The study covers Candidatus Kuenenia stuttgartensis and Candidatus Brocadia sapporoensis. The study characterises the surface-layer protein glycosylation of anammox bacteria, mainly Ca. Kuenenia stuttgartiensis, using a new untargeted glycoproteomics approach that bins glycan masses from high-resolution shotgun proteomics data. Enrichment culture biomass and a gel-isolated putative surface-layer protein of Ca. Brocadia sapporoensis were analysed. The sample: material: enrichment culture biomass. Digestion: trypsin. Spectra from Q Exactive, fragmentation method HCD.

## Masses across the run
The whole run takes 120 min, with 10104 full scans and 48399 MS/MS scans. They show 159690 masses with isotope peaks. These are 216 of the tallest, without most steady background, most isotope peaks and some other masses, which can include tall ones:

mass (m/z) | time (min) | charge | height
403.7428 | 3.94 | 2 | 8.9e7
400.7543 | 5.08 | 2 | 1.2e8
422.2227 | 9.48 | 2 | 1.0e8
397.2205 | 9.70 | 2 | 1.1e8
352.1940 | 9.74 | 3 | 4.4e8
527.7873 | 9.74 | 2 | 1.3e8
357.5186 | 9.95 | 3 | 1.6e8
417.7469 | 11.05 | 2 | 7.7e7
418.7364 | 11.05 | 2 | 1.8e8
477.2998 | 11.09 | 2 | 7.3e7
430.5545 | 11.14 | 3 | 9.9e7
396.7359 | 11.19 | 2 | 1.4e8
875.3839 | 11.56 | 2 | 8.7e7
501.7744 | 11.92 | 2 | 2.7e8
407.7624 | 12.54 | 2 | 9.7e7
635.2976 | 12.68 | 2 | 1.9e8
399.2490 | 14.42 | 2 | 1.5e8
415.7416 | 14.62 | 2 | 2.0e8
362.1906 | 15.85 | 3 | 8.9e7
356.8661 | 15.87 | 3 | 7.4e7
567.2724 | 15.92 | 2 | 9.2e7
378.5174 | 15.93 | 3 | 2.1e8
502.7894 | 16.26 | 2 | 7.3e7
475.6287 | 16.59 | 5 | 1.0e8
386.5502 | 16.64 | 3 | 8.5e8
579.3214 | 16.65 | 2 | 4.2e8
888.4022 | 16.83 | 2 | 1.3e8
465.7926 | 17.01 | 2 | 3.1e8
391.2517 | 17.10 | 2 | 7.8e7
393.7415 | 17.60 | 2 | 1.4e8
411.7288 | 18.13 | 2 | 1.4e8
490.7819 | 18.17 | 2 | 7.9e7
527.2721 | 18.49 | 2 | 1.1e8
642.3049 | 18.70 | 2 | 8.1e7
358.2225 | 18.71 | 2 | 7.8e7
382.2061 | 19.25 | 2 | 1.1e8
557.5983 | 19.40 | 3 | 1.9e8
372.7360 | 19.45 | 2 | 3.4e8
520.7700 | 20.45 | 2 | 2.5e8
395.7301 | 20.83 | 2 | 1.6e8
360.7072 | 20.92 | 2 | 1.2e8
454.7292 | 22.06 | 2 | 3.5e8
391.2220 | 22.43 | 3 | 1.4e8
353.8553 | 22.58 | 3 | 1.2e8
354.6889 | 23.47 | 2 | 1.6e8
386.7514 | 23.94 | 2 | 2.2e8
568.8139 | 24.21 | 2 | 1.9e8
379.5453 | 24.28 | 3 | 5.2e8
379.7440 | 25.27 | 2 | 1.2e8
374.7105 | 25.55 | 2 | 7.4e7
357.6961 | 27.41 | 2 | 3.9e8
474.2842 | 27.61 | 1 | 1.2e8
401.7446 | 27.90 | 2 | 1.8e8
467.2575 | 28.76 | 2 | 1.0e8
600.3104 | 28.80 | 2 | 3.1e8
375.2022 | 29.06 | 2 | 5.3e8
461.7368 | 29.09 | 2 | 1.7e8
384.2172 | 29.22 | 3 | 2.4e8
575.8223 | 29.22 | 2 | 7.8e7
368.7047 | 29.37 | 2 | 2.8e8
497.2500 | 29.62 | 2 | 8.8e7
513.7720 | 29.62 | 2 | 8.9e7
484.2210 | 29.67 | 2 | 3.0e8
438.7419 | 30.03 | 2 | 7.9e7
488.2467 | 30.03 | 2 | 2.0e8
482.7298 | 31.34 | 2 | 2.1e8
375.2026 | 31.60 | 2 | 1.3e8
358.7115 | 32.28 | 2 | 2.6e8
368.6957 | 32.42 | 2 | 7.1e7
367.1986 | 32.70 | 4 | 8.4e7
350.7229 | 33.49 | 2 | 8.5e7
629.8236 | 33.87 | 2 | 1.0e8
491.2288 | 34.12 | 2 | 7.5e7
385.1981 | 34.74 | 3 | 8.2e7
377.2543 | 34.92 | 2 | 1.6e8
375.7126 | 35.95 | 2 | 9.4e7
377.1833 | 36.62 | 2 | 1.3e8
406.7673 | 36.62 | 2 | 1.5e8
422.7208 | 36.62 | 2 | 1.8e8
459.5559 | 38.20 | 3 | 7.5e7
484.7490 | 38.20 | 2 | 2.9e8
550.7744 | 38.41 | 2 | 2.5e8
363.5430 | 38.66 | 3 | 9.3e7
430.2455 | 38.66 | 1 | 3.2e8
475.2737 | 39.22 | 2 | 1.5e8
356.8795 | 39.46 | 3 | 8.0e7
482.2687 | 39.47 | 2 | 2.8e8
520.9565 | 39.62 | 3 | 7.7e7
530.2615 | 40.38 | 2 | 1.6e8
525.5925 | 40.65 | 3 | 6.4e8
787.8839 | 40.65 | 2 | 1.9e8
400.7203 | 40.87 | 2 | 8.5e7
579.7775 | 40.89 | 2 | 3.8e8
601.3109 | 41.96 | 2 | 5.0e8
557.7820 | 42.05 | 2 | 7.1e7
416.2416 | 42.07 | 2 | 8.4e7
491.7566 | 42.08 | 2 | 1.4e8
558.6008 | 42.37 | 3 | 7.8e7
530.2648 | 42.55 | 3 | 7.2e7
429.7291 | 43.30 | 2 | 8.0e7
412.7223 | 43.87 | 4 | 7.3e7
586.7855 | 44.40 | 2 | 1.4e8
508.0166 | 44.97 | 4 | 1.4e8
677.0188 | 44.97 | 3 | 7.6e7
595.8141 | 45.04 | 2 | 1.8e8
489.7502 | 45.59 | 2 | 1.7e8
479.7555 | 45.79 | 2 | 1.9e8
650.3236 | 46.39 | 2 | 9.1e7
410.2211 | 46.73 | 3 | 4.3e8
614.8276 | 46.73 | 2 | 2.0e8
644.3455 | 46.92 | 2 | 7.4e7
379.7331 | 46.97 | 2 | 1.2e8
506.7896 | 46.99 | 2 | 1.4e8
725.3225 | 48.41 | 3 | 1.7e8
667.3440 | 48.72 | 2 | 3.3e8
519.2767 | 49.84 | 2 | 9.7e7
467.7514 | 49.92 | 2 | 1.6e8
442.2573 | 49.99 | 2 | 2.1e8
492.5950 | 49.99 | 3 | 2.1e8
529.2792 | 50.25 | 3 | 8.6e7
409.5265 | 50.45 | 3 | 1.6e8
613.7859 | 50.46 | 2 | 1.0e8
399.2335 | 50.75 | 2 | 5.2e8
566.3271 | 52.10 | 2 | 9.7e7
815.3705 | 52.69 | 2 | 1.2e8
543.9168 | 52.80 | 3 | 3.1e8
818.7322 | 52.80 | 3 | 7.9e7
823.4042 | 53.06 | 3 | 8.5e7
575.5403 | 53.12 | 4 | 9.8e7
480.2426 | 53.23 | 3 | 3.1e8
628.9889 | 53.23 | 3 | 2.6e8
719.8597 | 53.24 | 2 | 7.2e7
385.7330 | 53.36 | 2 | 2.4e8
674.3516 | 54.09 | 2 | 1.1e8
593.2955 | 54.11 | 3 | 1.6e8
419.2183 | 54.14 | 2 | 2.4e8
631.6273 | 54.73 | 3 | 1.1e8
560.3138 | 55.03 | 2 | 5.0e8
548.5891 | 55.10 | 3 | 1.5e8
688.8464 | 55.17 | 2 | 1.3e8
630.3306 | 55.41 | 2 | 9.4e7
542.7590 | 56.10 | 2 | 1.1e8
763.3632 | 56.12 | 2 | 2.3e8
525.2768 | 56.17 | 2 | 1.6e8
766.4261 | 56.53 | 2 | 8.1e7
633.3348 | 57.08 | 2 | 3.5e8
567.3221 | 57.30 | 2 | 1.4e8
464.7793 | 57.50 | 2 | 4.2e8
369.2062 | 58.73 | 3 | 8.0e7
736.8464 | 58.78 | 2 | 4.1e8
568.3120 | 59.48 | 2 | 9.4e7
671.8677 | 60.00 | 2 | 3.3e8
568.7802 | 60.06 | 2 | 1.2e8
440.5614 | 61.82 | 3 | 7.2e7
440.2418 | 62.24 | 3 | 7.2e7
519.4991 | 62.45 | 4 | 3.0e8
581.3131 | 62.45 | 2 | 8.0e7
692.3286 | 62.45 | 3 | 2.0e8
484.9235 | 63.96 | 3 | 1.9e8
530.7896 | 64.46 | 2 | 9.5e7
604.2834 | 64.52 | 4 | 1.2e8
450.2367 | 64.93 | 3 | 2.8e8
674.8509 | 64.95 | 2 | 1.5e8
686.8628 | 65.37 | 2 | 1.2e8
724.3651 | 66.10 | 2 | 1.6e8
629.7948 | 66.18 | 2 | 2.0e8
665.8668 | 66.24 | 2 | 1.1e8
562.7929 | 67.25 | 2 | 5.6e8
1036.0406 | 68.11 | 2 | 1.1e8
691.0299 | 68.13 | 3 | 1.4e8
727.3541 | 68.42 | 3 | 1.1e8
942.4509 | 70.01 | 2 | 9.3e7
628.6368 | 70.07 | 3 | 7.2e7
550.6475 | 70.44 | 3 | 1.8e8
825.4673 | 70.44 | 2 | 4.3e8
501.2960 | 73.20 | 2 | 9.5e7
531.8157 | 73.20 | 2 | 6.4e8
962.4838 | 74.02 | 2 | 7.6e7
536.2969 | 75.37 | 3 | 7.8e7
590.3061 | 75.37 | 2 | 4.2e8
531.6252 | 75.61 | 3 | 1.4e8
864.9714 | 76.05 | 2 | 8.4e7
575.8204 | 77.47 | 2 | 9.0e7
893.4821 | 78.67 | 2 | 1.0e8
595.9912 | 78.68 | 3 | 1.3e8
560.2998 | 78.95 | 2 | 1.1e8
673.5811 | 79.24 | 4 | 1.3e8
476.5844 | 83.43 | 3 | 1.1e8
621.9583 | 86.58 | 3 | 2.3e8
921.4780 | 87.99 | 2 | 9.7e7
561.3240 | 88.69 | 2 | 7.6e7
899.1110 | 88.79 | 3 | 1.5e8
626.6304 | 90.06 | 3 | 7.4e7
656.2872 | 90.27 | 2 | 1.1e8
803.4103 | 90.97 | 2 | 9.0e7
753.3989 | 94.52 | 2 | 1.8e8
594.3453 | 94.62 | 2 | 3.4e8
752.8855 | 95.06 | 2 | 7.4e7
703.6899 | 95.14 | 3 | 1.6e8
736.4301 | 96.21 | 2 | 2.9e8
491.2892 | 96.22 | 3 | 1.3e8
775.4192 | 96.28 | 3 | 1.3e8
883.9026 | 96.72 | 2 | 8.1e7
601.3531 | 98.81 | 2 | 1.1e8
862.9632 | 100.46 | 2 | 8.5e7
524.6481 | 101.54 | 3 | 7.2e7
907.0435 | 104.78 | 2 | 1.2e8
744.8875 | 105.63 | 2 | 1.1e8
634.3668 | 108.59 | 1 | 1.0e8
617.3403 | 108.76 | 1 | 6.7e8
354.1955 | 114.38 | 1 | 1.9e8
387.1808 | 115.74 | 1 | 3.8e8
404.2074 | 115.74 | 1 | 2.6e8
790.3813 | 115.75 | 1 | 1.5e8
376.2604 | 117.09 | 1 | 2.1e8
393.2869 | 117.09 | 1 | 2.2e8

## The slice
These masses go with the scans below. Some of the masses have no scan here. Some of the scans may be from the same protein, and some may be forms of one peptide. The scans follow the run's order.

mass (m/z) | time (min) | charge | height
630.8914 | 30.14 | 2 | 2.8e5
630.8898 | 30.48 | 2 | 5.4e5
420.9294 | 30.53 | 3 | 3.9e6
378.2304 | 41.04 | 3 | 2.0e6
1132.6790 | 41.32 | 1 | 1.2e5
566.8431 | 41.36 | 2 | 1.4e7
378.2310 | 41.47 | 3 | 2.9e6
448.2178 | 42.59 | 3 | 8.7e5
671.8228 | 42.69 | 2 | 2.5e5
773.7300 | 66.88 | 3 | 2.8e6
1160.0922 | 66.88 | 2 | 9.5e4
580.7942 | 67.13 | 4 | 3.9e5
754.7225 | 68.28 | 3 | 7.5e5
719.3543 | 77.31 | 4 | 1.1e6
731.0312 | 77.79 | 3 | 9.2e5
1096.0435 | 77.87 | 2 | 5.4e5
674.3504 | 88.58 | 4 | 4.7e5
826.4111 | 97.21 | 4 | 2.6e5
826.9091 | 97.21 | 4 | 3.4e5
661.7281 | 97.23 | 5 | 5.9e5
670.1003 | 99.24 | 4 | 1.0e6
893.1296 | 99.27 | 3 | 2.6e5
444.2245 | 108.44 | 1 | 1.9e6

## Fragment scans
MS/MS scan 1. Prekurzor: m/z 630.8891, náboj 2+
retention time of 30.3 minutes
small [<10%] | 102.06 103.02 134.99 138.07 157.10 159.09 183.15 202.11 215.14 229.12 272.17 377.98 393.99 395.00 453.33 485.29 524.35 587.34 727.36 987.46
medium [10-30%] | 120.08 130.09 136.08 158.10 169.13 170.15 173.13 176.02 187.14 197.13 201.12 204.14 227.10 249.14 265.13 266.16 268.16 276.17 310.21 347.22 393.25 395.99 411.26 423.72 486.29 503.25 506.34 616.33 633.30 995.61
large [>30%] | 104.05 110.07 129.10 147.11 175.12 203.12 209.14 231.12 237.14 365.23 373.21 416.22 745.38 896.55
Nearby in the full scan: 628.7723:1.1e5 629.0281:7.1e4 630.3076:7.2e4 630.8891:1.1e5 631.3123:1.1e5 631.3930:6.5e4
Ranked matches:
1. KHVPVITLPEK (confident, 99%)
Source protein: Putative superoxide reductase (KsCSTR_48350, Q1PVQ5, Kuenenia stuttgartiensis)
Annotation: {"imm E": 102.06, "imm H": 110.07, "y1-H2O": 129.10, "y1-NH3": 130.09, "y1": 147.11, "b2-NH3": 249.14, "b2": 266.16, "b5-H2O^2": 272.17, "int PVI": 310.21, "b3-H2O": 347.22, "b3": 365.23, "y3": 373.21, "int PVIT": 411.26, "y4": 486.29, "int PVITL": 524.35, "y5": 587.34, "y8": 896.55, "y9": 995.61}

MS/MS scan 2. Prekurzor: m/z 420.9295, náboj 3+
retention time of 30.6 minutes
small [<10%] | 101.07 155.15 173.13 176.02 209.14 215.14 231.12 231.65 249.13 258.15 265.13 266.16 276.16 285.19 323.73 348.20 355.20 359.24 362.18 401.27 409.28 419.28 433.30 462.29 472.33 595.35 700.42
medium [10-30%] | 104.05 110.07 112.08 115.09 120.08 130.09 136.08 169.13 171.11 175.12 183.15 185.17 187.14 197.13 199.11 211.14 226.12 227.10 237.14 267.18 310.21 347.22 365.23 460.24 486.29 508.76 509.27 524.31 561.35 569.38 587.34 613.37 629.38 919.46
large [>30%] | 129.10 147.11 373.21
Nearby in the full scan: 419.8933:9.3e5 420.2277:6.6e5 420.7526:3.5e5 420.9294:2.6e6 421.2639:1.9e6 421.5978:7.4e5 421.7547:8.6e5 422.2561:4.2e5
Same neutral mass as scan 1, in a different charge state and at about the same time. Recurring here: scan 1's b2, b3, y1, y3, y4 and y5.
Ranked matches:
1. KHVPVITLPEK (confident, 99%)
Source protein: Putative superoxide reductase (KsCSTR_48350, Q1PVQ5, Kuenenia stuttgartiensis)
Annotation: {"imm H": 110.07, "y1-H2O": 129.10, "y1-NH3": 130.09, "y1": 147.11, "b4^2": 231.65, "b2-NH3": 249.13, "y2-H2O": 258.15, "b2": 266.16, "y2": 276.16, "int PVI": 310.21, "b3-H2O": 347.22, "b3-NH3": 348.20, "y3-H2O": 355.20, "b3": 365.23, "y3": 373.21, "int VPVI": 409.28, "b4": 462.29, "y4": 486.29, "b5": 561.35, "y5": 587.34, "y6": 700.42}

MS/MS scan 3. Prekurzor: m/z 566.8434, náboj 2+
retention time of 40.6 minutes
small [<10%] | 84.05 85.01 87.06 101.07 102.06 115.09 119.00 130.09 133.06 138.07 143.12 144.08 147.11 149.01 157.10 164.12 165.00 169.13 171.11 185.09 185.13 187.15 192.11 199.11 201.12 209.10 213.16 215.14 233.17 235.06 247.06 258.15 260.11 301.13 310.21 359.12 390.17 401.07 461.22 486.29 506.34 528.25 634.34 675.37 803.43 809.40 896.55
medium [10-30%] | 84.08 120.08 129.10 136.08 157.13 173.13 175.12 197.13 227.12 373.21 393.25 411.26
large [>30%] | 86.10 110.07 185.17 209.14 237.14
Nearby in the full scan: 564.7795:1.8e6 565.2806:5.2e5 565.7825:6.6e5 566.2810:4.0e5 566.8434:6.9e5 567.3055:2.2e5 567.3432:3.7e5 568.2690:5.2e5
Against scan 1, the neutral mass is about 128.09 Da lighter. Shared peaks include that scan's y1, y3, y4 and y8. Moved by the same mass: scan 1's b3 to 237.14 (b2 here).
Ranked matches:
1. HVPVITLPEK (fairly confident, 90%)
Source protein: Putative superoxide reductase (KsCSTR_48350, Q1PVQ5, Kuenenia stuttgartiensis)
Annotation: {"imm E-H2O": 84.05, "imm K-NH3": 84.08, "imm L/I": 86.10, "imm E": 102.06, "imm H": 110.07, "y1-H2O": 129.10, "y1-NH3": 130.09, "y1": 147.11, "int VP-CO": 169.13, "int VI-CO": 185.17, "int IT-CO": 187.15, "int VP": 197.13, "a2": 209.14, "int VI": 213.16, "int IT": 215.14, "b2": 237.14, "y2-H2O": 258.15, "int PVI": 310.21, "y3": 373.21, "int PVIT": 411.26, "y4": 486.29, "y8": 896.55}

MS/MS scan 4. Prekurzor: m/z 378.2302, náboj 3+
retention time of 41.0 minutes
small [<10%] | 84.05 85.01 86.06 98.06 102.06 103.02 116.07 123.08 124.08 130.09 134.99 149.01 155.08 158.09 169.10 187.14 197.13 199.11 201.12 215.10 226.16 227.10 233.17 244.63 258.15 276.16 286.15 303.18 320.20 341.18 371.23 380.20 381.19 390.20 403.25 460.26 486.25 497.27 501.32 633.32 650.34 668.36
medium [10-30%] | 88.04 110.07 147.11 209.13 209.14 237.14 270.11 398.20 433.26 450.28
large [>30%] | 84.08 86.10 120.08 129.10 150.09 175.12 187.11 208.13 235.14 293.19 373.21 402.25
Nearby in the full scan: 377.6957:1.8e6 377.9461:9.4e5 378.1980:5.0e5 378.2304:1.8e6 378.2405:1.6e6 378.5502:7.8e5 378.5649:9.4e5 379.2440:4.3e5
The same neutral mass as scan 3, at another charge and at about the same time. The peaks in common include scan 3's b2, y1 and y3.
Ranked matches:
1. HVPVITLPEK (confident, 98%)
Source protein: Putative superoxide reductase (KsCSTR_48350, Q1PVQ5, Kuenenia stuttgartiensis)
Annotation: {"imm E-H2O": 84.05, "imm K-NH3": 84.08, "imm L/I": 86.10, "imm E": 102.06, "imm H": 110.07, "y1-H2O": 129.10, "y1-NH3": 130.09, "y1": 147.11, "y3^2": 187.11, "a2": 209.14, "b2": 237.14, "y2-H2O": 258.15, "y2": 276.16, "y3": 373.21, "b4": 433.26}
Further peaks fit a co-eluting peptide: KLEDFVVQR (3+, m/z 378.55): y1 175.12, y2 303.18, b3 371.23, y3 402.25, b4 486.25, y4 501.32, b5 633.32

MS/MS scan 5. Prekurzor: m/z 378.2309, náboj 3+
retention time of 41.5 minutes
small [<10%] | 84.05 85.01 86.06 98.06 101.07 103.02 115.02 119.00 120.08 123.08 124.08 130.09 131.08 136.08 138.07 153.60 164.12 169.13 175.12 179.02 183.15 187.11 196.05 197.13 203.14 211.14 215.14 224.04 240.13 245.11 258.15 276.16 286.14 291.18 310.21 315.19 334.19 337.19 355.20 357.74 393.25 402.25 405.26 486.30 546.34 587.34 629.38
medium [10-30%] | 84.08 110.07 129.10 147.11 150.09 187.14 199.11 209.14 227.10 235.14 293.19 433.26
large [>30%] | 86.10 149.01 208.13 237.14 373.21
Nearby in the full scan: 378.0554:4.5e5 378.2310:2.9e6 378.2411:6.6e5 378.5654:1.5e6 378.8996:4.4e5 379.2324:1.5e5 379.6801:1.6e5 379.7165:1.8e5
The same neutral mass as scan 3, at another charge. Shared peaks include scan 3's b2, y1, y3 and y4.
Ranked matches:
1. HVPVITLPEK (confident, 99%)
Source protein: Putative superoxide reductase (KsCSTR_48350, Q1PVQ5, Kuenenia stuttgartiensis)
Annotation: {"imm E-H2O": 84.05, "imm K-NH3": 84.08, "imm L/I": 86.10, "imm H": 110.07, "y1-H2O": 129.10, "y1-NH3": 130.09, "y1": 147.11, "int VP-CO": 169.13, "int LP-CO": 183.15, "y3^2": 187.11, "int IT-CO": 187.14, "int VP": 197.13, "int PE-CO": 199.11, "a2": 209.14, "int LP": 211.14, "int IT": 215.14, "int PE": 227.10, "b2": 237.14, "y2-H2O": 258.15, "y2": 276.16, "int PVI": 310.21, "b6-H2O^2": 315.19, "b3": 334.19, "y3-H2O": 355.20, "y3": 373.21, "a4": 405.26, "b4": 433.26, "y4": 486.30, "b5": 546.34, "y5": 587.34, "b6-H2O": 629.38}

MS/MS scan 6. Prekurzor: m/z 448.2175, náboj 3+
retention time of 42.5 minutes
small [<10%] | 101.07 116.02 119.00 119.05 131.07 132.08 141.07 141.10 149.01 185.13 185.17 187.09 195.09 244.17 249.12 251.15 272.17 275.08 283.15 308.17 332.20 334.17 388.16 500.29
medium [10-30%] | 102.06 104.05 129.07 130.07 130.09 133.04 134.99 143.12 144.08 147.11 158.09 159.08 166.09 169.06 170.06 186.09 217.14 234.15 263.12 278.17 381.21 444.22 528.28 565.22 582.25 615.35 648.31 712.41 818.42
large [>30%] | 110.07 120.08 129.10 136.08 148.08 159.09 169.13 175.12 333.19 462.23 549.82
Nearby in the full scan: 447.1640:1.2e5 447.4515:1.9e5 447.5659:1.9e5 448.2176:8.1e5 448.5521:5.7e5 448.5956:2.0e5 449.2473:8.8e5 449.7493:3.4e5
Ranked matches:
1. C(cam)NLHGIWEGTR (confident, 99%)
Source protein: Putative superoxide reductase (KsCSTR_48350, Q1PVQ5, Kuenenia stuttgartiensis)
Annotation: {"imm E": 102.06, "imm H": 110.07, "a1": 133.04, "y1-NH3": 158.09, "imm W": 159.09, "y1": 175.12, "b4^2": 263.12, "b2": 275.08, "int LHG": 308.17, "y3": 333.19, "b3": 388.16, "y4-H2O": 444.22, "y4": 462.23, "b5-NH3": 565.22, "b5": 582.25, "y5": 648.31, "y7": 818.42}

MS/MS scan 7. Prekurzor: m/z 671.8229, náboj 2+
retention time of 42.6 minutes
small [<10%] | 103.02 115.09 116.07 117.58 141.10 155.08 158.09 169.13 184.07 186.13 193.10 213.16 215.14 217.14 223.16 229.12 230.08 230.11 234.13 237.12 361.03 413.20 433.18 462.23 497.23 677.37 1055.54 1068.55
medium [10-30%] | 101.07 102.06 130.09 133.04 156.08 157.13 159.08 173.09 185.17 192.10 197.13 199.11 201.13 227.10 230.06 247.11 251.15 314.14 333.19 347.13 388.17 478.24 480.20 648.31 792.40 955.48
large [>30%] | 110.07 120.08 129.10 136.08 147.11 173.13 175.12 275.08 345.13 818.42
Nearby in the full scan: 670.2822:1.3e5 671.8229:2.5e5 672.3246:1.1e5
Same neutral mass as scan 6, in a different charge state and at about the same time. Shared peaks include scan 6's b2, b3, y1, y3, y4, y5 and y7.
Ranked matches:
1. C(cam)NLHGIWEGTR (confident, 99%)
Source protein: Putative superoxide reductase (KsCSTR_48350, Q1PVQ5, Kuenenia stuttgartiensis)
Annotation: {"imm E": 102.06, "imm H": 110.07, "a1": 133.04, "y1-NH3": 158.09, "y1": 175.12, "b2": 275.08, "y3": 333.19, "b3": 388.17, "y4": 462.23, "y8^2": 478.24, "y5": 648.31, "y7": 818.42, "y8": 955.48, "y9": 1068.55}

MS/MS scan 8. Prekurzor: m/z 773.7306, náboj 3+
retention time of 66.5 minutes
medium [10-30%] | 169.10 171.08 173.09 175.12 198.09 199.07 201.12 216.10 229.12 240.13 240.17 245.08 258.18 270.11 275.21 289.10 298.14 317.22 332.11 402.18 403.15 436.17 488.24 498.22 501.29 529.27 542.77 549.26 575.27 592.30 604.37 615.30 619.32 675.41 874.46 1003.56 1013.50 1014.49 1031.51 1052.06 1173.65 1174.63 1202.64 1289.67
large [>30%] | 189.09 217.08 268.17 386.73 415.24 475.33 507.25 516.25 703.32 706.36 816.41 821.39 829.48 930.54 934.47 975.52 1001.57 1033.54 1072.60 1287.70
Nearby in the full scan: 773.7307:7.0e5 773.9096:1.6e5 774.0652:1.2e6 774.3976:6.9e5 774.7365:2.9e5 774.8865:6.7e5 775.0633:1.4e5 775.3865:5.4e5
Ranked matches:
1. SEPGLFC(cam)QINTAATGPAETVKK (confident, 99%)
Source protein: Putative superoxide reductase (KsCSTR_48350, Q1PVQ5, Kuenenia stuttgartiensis)
Annotation: {"a2": 189.09, "b2-H2O": 199.07, "b2": 217.08, "y2-NH3": 258.18, "int PGL": 268.17, "y2": 275.21, "int PAE": 298.14, "y7^2": 386.73, "int C(cam)QI": 402.18, "y8^2": 415.24, "int FC(cam)Q": 436.17, "y4": 475.33, "y10^2": 501.29, "int PGLFC(cam)": 575.27, "y5": 604.37, "y6": 675.41, "int PGLFC(cam)Q": 703.32, "y8": 829.48, "y9": 930.54, "y10": 1001.57, "b9-H2O": 1014.49, "y20^2": 1052.06, "y11": 1072.60, "y12": 1173.65, "y13": 1287.70}

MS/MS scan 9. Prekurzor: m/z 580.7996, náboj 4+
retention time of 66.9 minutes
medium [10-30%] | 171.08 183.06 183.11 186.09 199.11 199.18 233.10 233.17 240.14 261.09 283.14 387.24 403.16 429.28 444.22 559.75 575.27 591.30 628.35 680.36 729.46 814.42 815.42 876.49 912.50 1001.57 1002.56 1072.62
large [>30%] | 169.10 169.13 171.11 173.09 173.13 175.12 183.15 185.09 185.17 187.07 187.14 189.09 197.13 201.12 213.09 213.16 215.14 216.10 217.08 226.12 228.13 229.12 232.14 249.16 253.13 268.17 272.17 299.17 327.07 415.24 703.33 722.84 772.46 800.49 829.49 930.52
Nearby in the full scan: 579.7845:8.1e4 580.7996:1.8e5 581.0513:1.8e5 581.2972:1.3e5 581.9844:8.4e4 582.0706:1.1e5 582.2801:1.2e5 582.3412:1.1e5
Ranked matches:
1. SEPGLFC(cam)QINTAATGPAETVKK isolated at M+1 (fairly confident, 85%)
2. another sequence or form (doubtful, 15%)
Source protein: Putative superoxide reductase (KsCSTR_48350, Q1PVQ5, Kuenenia stuttgartiensis)
Annotation: {"a2": 189.09, "b2": 217.08, "y8^2": 415.24, "y7": 772.46, "y8": 829.49, "y9-H2O": 912.50, "y9": 930.52, "y10": 1001.57, "y11": 1072.62}

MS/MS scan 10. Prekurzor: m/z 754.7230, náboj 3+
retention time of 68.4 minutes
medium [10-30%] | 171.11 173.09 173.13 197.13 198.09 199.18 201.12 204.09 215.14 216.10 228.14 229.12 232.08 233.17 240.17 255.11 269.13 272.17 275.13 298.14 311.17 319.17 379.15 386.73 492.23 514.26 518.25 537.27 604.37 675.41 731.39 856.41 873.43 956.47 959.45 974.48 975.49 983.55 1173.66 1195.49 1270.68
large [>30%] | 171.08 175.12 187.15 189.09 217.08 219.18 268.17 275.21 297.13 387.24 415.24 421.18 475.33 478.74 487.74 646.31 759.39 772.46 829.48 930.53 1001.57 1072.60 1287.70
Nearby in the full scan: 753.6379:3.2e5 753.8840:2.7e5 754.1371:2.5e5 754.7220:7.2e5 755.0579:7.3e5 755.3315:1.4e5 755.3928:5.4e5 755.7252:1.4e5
Relative to scan 8, this peptide measures about 57.02 Da lighter. Recurring here: scan 8's y7^2, y8, y8^2, y9, y10, y11, y12 and y13.
Ranked matches:
1. SEPGLFCQINTAATGPAETVKK (confident, 99%)
Source protein: Putative superoxide reductase (KsCSTR_48350, Q1PVQ5, Kuenenia stuttgartiensis)
Annotation: {"a2": 189.09, "b2": 217.08, "int PGL": 268.17, "y2": 275.21, "int PAE": 298.14, "int FCQ": 379.15, "y7^2": 386.73, "y8^2": 415.24, "y4": 475.33, "int LFCQ": 492.23, "int PGLFC": 518.25, "y5": 604.37, "int PGLFCQ": 646.31, "y6": 675.41, "y7": 772.46, "y8": 829.48, "y9": 930.53, "y10-H2O": 983.55, "y10": 1001.57, "y11": 1072.60, "y12": 1173.66, "y13-NH3": 1270.68, "y13": 1287.70}

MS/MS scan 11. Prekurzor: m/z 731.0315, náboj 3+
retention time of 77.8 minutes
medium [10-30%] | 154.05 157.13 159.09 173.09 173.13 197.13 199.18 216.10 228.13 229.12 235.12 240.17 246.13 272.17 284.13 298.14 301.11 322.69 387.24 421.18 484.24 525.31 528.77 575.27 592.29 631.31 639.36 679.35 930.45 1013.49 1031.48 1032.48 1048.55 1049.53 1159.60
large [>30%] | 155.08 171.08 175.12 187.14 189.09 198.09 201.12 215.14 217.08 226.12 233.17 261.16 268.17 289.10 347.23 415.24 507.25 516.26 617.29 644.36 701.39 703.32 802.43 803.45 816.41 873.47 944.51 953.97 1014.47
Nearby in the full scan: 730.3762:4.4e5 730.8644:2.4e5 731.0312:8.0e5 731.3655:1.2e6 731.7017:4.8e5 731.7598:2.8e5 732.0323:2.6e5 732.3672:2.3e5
Against scan 8, the neutral mass is about 128.10 Da lighter. The peaks in common include that scan's b2. Moved by the same mass, divided by the ion's charge: scan 8's y4 to 347.23 (y3 here), y7^2 to 322.69 (y6^2 here), y8 to 701.39 (y7 here), y9 to 802.43 (y8 here), y10 to 873.47 (y9 here).
Ranked matches:
1. SEPGLFC(cam)QINTAATGPAETVK (confident, 99%)
Source protein: Putative superoxide reductase (KsCSTR_48350, Q1PVQ5, Kuenenia stuttgartiensis)
Annotation: {"a2": 189.09, "b2": 217.08, "int GPA": 226.12, "int PGL": 268.17, "int EPG": 284.13, "int PAE": 298.14, "y6^2": 322.69, "y3": 347.23, "int PGLF": 415.24, "b5": 484.24, "int PGLFC(cam)": 575.27, "b6": 631.31, "y6": 644.36, "y7": 701.39, "y8": 802.43, "y9": 873.47, "y10": 944.51, "b9-H2O": 1014.47, "b9": 1032.48, "y12": 1159.60}

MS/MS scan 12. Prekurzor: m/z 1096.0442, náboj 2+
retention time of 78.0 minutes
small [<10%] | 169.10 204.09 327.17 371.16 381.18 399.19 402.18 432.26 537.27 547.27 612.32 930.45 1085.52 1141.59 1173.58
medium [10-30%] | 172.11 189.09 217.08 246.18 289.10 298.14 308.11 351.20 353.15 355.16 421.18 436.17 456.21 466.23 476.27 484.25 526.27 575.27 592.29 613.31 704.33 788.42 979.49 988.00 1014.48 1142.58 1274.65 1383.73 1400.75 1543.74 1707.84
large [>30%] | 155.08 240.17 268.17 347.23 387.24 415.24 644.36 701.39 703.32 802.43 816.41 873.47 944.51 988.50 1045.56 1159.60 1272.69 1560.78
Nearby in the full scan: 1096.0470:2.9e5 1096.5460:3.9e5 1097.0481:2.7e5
Same neutral mass as scan 11, at another charge and at about the same time. Recurring here: that scan's b5, y3, y6, y7, y8, y9, y10 and y12.
Ranked matches:
1. SEPGLFC(cam)QINTAATGPAETVK (confident, 99%)
Source protein: Putative superoxide reductase (KsCSTR_48350, Q1PVQ5, Kuenenia stuttgartiensis)
Annotation: {"int PG": 155.08, "int PA": 169.10, "a2": 189.09, "b2": 217.08, "y2": 246.18, "int PGL": 268.17, "int C(cam)Q": 289.10, "int PAE": 298.14, "int FC(cam)": 308.11, "int ATGP": 327.17, "y3": 347.23, "b4-H2O": 353.15, "int GPAE": 355.16, "b4": 371.16, "int PAET": 399.19, "int C(cam)QI": 402.18, "int PGLF": 415.24, "int FC(cam)Q": 436.17, "b5-H2O": 466.23, "y4": 476.27, "b5": 484.25, "int PGLFC(cam)": 575.27, "b6-H2O": 613.31, "y6": 644.36, "y7": 701.39, "y8": 802.43, "y9": 873.47, "y10": 944.51, "y19-NH3^2": 979.49, "y19^2": 988.00, "y19^2 isotope": 988.50, "b9-H2O": 1014.48, "y11": 1045.56, "y12-H2O": 1141.59, "y12-NH3": 1142.58, "y12": 1159.60, "y13": 1272.69, "y14": 1400.75, "y15-NH3": 1543.74, "y15": 1560.78, "y16": 1707.84}

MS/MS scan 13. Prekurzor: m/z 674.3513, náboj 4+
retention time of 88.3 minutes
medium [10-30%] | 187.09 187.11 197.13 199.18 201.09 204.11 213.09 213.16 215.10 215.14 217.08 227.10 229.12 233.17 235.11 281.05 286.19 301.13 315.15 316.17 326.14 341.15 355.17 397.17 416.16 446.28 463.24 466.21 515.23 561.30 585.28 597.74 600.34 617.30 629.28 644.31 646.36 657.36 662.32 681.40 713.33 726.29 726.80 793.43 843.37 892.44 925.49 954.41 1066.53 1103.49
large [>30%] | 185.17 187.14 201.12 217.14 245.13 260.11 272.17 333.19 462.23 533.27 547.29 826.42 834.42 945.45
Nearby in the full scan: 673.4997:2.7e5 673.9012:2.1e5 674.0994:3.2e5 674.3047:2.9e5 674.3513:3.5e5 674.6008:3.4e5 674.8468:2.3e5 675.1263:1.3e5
Ranked matches:
1. VDFTAVM(ox)TKPDISFSIVLQHEGSR isolated at M+1 (tentative, 60%)
2. another sequence or form (tentative, 40%)
Source protein: Putative superoxide reductase (KsCSTR_48350, Q1PVQ5, Kuenenia stuttgartiensis), if the peptide is right
Annotation: {"a2": 187.11, "b2": 215.10, "y8^2": 463.24, "y5": 585.28, "y6": 713.33, "y7": 826.42, "y15-NH3^2": 834.42, "y8": 925.49}

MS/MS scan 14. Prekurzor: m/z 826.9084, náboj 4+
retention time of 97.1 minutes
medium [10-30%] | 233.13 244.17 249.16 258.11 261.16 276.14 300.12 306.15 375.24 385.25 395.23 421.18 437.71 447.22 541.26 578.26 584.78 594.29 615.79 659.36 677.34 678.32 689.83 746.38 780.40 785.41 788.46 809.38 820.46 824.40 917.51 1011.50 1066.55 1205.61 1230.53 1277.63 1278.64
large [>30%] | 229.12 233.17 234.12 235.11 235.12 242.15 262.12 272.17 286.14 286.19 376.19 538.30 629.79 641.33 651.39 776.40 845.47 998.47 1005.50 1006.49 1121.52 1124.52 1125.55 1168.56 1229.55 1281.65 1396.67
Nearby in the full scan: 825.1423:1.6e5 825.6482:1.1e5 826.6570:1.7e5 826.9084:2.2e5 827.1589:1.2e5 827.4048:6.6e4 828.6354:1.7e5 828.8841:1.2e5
Ranked matches:
1. VGEAPHVMENGHFIQFIDLYC(cam)GHIYLSR isolated at M+2 (fairly confident, 90%)
Source protein: Putative superoxide reductase (KsCSTR_48350, Q1PVQ5, Kuenenia stuttgartiensis)
Annotation: {"int GEA": 258.11, "b3": 286.14, "y3": 375.24, "int FID": 376.19, "y4": 538.30, "y9^2": 584.78, "b12^2": 629.79, "y10^2": 641.33, "y5": 651.39, "y11-H2O^2": 689.83, "y12-H2O^2": 746.38, "y7": 845.47, "y8": 1005.50, "y25^3": 1006.49, "b18^2": 1011.50, "b11": 1121.52, "y9": 1168.56, "y10": 1281.65, "y11": 1396.67}

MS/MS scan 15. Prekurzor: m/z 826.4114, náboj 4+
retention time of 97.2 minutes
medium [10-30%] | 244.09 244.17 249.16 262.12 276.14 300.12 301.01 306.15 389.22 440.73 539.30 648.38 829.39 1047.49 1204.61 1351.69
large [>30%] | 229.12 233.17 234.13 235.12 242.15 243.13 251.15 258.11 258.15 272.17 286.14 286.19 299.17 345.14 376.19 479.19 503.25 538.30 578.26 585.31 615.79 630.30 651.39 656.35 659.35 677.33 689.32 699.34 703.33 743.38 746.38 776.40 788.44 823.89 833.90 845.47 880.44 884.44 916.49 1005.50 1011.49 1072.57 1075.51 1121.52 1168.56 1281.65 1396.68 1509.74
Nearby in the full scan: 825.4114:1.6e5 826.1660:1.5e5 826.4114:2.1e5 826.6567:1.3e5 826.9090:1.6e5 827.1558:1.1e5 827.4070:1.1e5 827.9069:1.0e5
Ranked matches:
1. VGEAPHVMENGHFIQFIDLYC(cam)GHIYLSR (fairly confident, 90%)
Source protein: Putative superoxide reductase (KsCSTR_48350, Q1PVQ5, Kuenenia stuttgartiensis)
Annotation: {"int GEA": 258.11, "a3": 258.15, "b3": 286.14, "int FID": 376.19, "int FIQ": 389.22, "y8^2": 503.25, "y4": 538.30, "y5": 651.39, "b13^2": 703.33, "y12-H2O^2": 746.38, "y6": 788.44, "b15^2": 823.89, "y7": 845.47, "y14-NH3^2": 884.44, "y8": 1005.50, "b18^2": 1011.49, "b11": 1121.52, "y9": 1168.56, "y10": 1281.65, "y11": 1396.68, "y12": 1509.74}

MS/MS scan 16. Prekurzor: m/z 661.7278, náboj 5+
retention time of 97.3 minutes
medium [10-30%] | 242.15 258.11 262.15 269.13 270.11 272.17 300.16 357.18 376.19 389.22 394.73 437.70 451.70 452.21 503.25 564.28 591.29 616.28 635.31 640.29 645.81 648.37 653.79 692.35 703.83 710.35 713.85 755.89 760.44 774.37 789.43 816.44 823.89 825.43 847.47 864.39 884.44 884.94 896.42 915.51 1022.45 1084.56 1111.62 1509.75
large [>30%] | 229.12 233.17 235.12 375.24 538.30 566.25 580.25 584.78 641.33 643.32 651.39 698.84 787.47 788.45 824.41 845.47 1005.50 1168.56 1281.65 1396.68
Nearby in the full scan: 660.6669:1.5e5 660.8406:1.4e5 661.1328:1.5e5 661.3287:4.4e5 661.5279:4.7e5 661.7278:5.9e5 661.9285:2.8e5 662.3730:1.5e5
Ranked matches:
1. VGEAPHVMENGHFIQFIDLYC(cam)GHIYLSR isolated at M+2 (fairly confident, 90%)
2. VGEAPHVMEN(deam)GHFIQFIDLYC(cam)GHIYLSR isolated at M+1 (doubtful, 10%)
The extra dalton could be deamidation or an isotope peak.
Source protein: Putative superoxide reductase (KsCSTR_48350, Q1PVQ5, Kuenenia stuttgartiensis)
Annotation (first sequence): {"int ID": 229.12, "int PH": 235.12, "int IQ": 242.15, "int GEA": 258.11, "y2": 262.15, "b4": 357.18, "y3": 375.24, "int FID": 376.19, "int FIQ": 389.22, "y6^2": 394.73, "y8^2": 503.25, "y4": 538.30, "y9^2": 584.78, "b6": 591.29, "y10^2": 641.33, "y5": 651.39, "y11^2": 698.84, "y6": 788.45, "b15^2": 823.89, "y7": 845.47, "y14-NH3^2": 884.44, "y14-NH3^2 isotope": 884.94, "y8": 1005.50, "y9": 1168.56, "y10": 1281.65, "y11": 1396.68, "y12": 1509.75}

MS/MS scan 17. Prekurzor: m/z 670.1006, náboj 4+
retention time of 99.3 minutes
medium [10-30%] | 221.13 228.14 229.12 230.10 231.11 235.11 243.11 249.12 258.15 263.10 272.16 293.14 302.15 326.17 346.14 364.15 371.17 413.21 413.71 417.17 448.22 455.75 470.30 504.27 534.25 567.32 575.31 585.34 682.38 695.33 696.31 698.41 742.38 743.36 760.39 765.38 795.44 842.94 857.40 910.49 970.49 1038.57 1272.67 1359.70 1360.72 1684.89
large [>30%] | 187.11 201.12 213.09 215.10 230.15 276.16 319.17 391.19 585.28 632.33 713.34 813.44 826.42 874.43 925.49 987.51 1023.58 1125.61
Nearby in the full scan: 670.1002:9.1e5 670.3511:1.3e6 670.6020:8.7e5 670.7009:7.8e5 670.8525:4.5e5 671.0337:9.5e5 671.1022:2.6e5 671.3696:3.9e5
Ranked matches:
1. VDFTAVMTKPDISFSIVLQHEGSR (confident, 99%)
Source protein: Putative superoxide reductase (KsCSTR_48350, Q1PVQ5, Kuenenia stuttgartiensis)
Annotation: {"a2": 187.11, "b2": 215.10, "int TAV": 272.16, "y5^2": 293.14, "int AVM": 302.15, "y3": 319.17, "int PDI": 326.17, "int DFT-H2O": 346.14, "int DFT": 364.15, "int PDIS": 413.21, "y7^2": 413.71, "y4": 448.22, "b5": 534.25, "y5": 585.28, "y6-H2O": 695.33, "y6-NH3": 696.31, "y6": 713.34, "y7": 826.42, "y15^2": 842.94, "y8": 925.49, "y9": 1038.57, "y10": 1125.61, "y11": 1272.67, "y12": 1359.70}
Further peaks fit a co-eluting peptide: DLDKILDPLLNQGAIDEK (3+, m/z 670.70): b2 229.12, y2 276.16, y3 391.19, y4 504.27, y5 575.31, y6 632.33, b6 698.41, y7 760.39, b7 813.44, y8 874.43, b8 910.49, y9 987.51, b9 1023.58

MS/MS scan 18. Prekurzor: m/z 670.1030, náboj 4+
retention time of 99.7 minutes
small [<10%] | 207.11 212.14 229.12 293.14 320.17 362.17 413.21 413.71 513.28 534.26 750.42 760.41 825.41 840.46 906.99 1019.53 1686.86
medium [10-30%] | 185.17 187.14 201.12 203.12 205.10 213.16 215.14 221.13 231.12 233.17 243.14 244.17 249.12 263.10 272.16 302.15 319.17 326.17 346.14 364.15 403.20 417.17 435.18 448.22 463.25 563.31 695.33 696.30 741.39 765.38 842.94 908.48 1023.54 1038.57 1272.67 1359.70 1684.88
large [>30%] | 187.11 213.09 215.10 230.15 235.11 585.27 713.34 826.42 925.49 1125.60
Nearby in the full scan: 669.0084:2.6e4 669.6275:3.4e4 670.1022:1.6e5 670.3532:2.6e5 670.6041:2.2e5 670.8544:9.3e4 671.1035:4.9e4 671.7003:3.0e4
The same precursor as scan 17 and at about the same time. Shared peaks include that scan's y7, y7^2, y8, y9, y10, y11, y12 and y15^2.
Ranked matches:
1. VDFTAVMTKPDISFSIVLQHEGSR (confident, 99%)
Source protein: Putative superoxide reductase (KsCSTR_48350, Q1PVQ5, Kuenenia stuttgartiensis)
Annotation: {"int IV-CO": 185.17, "a2": 187.11, "int IS": 201.12, "int VM-CO": 203.12, "int SF-CO": 207.11, "int TK-H2O": 212.14, "int PD": 213.09, "int IV": 213.16, "b2": 215.10, "int FT-CO": 221.13, "int DI": 229.12, "int TK": 230.15, "int VM": 231.12, "int SF": 235.11, "int FT": 249.12, "int DF": 263.10, "y5^2": 293.14, "int AVM": 302.15, "y3": 319.17, "int PDI": 326.17, "int DFT-H2O": 346.14, "b3": 362.17, "int DFT": 364.15, "int TAVM": 403.20, "int PDIS": 413.21, "y7^2": 413.71, "y4": 448.22, "b5": 534.26, "y10^2": 563.31, "y5": 585.27, "y6-H2O": 695.33, "y6-NH3": 696.30, "y6": 713.34, "y7": 826.42, "y15^2": 842.94, "y16^2": 906.99, "y8": 925.49, "y9": 1038.57, "y10": 1125.60, "y11": 1272.67, "y12": 1359.70, "y15": 1684.88}

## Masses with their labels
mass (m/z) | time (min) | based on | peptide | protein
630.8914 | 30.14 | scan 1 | KHVPVITLPEK | Putative superoxide reductase (Q1PVQ5)
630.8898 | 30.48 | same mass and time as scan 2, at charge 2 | KHVPVITLPEK | Putative superoxide reductase (Q1PVQ5)
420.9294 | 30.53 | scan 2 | KHVPVITLPEK | Putative superoxide reductase (Q1PVQ5)
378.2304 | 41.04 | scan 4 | HVPVITLPEK | Putative superoxide reductase (Q1PVQ5)
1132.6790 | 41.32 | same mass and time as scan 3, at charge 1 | HVPVITLPEK | Putative superoxide reductase (Q1PVQ5)
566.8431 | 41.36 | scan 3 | HVPVITLPEK | Putative superoxide reductase (Q1PVQ5)
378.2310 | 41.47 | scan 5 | HVPVITLPEK | Putative superoxide reductase (Q1PVQ5)
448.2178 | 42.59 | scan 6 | C(cam)NLHGIWEGTR | Putative superoxide reductase (Q1PVQ5)
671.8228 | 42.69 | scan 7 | C(cam)NLHGIWEGTR | Putative superoxide reductase (Q1PVQ5)
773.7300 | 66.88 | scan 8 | SEPGLFC(cam)QINTAATGPAETVKK | Putative superoxide reductase (Q1PVQ5)
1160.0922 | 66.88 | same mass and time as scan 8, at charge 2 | SEPGLFC(cam)QINTAATGPAETVKK | Putative superoxide reductase (Q1PVQ5)
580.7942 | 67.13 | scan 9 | SEPGLFC(cam)QINTAATGPAETVKK isolated at M+1 | Putative superoxide reductase (Q1PVQ5)
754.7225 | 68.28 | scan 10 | SEPGLFCQINTAATGPAETVKK | Putative superoxide reductase (Q1PVQ5)
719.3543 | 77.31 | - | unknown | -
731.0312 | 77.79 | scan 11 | SEPGLFC(cam)QINTAATGPAETVK | Putative superoxide reductase (Q1PVQ5)
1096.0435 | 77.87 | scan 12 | SEPGLFC(cam)QINTAATGPAETVK | Putative superoxide reductase (Q1PVQ5)
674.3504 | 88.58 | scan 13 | VDFTAVM(ox)TKPDISFSIVLQHEGSR isolated at M+1 (uncertain) | Putative superoxide reductase (Q1PVQ5), if the peptide is right
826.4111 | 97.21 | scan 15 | VGEAPHVMENGHFIQFIDLYC(cam)GHIYLSR | Putative superoxide reductase (Q1PVQ5)
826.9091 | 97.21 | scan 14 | VGEAPHVMENGHFIQFIDLYC(cam)GHIYLSR isolated at M+2 | Putative superoxide reductase (Q1PVQ5)
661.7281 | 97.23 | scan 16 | VGEAPHVMENGHFIQFIDLYC(cam)GHIYLSR isolated at M+2 | Putative superoxide reductase (Q1PVQ5)
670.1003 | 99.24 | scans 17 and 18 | VDFTAVMTKPDISFSIVLQHEGSR | Putative superoxide reductase (Q1PVQ5)
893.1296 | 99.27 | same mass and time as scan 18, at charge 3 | VDFTAVMTKPDISFSIVLQHEGSR | Putative superoxide reductase (Q1PVQ5)
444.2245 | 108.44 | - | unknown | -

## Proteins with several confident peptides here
- Scans 1, 2, 3, 4, 5, 6, 7, 8, 9, 10, 11, 12, 14, 15, 16, 17 and 18: 7 peptides of Putative superoxide reductase (KsCSTR_48350, Q1PVQ5, Kuenenia stuttgartiensis). These scans cover residues 2-33, 46-97 and 105-115 of its 121 residues. Scan 13 may belong here too.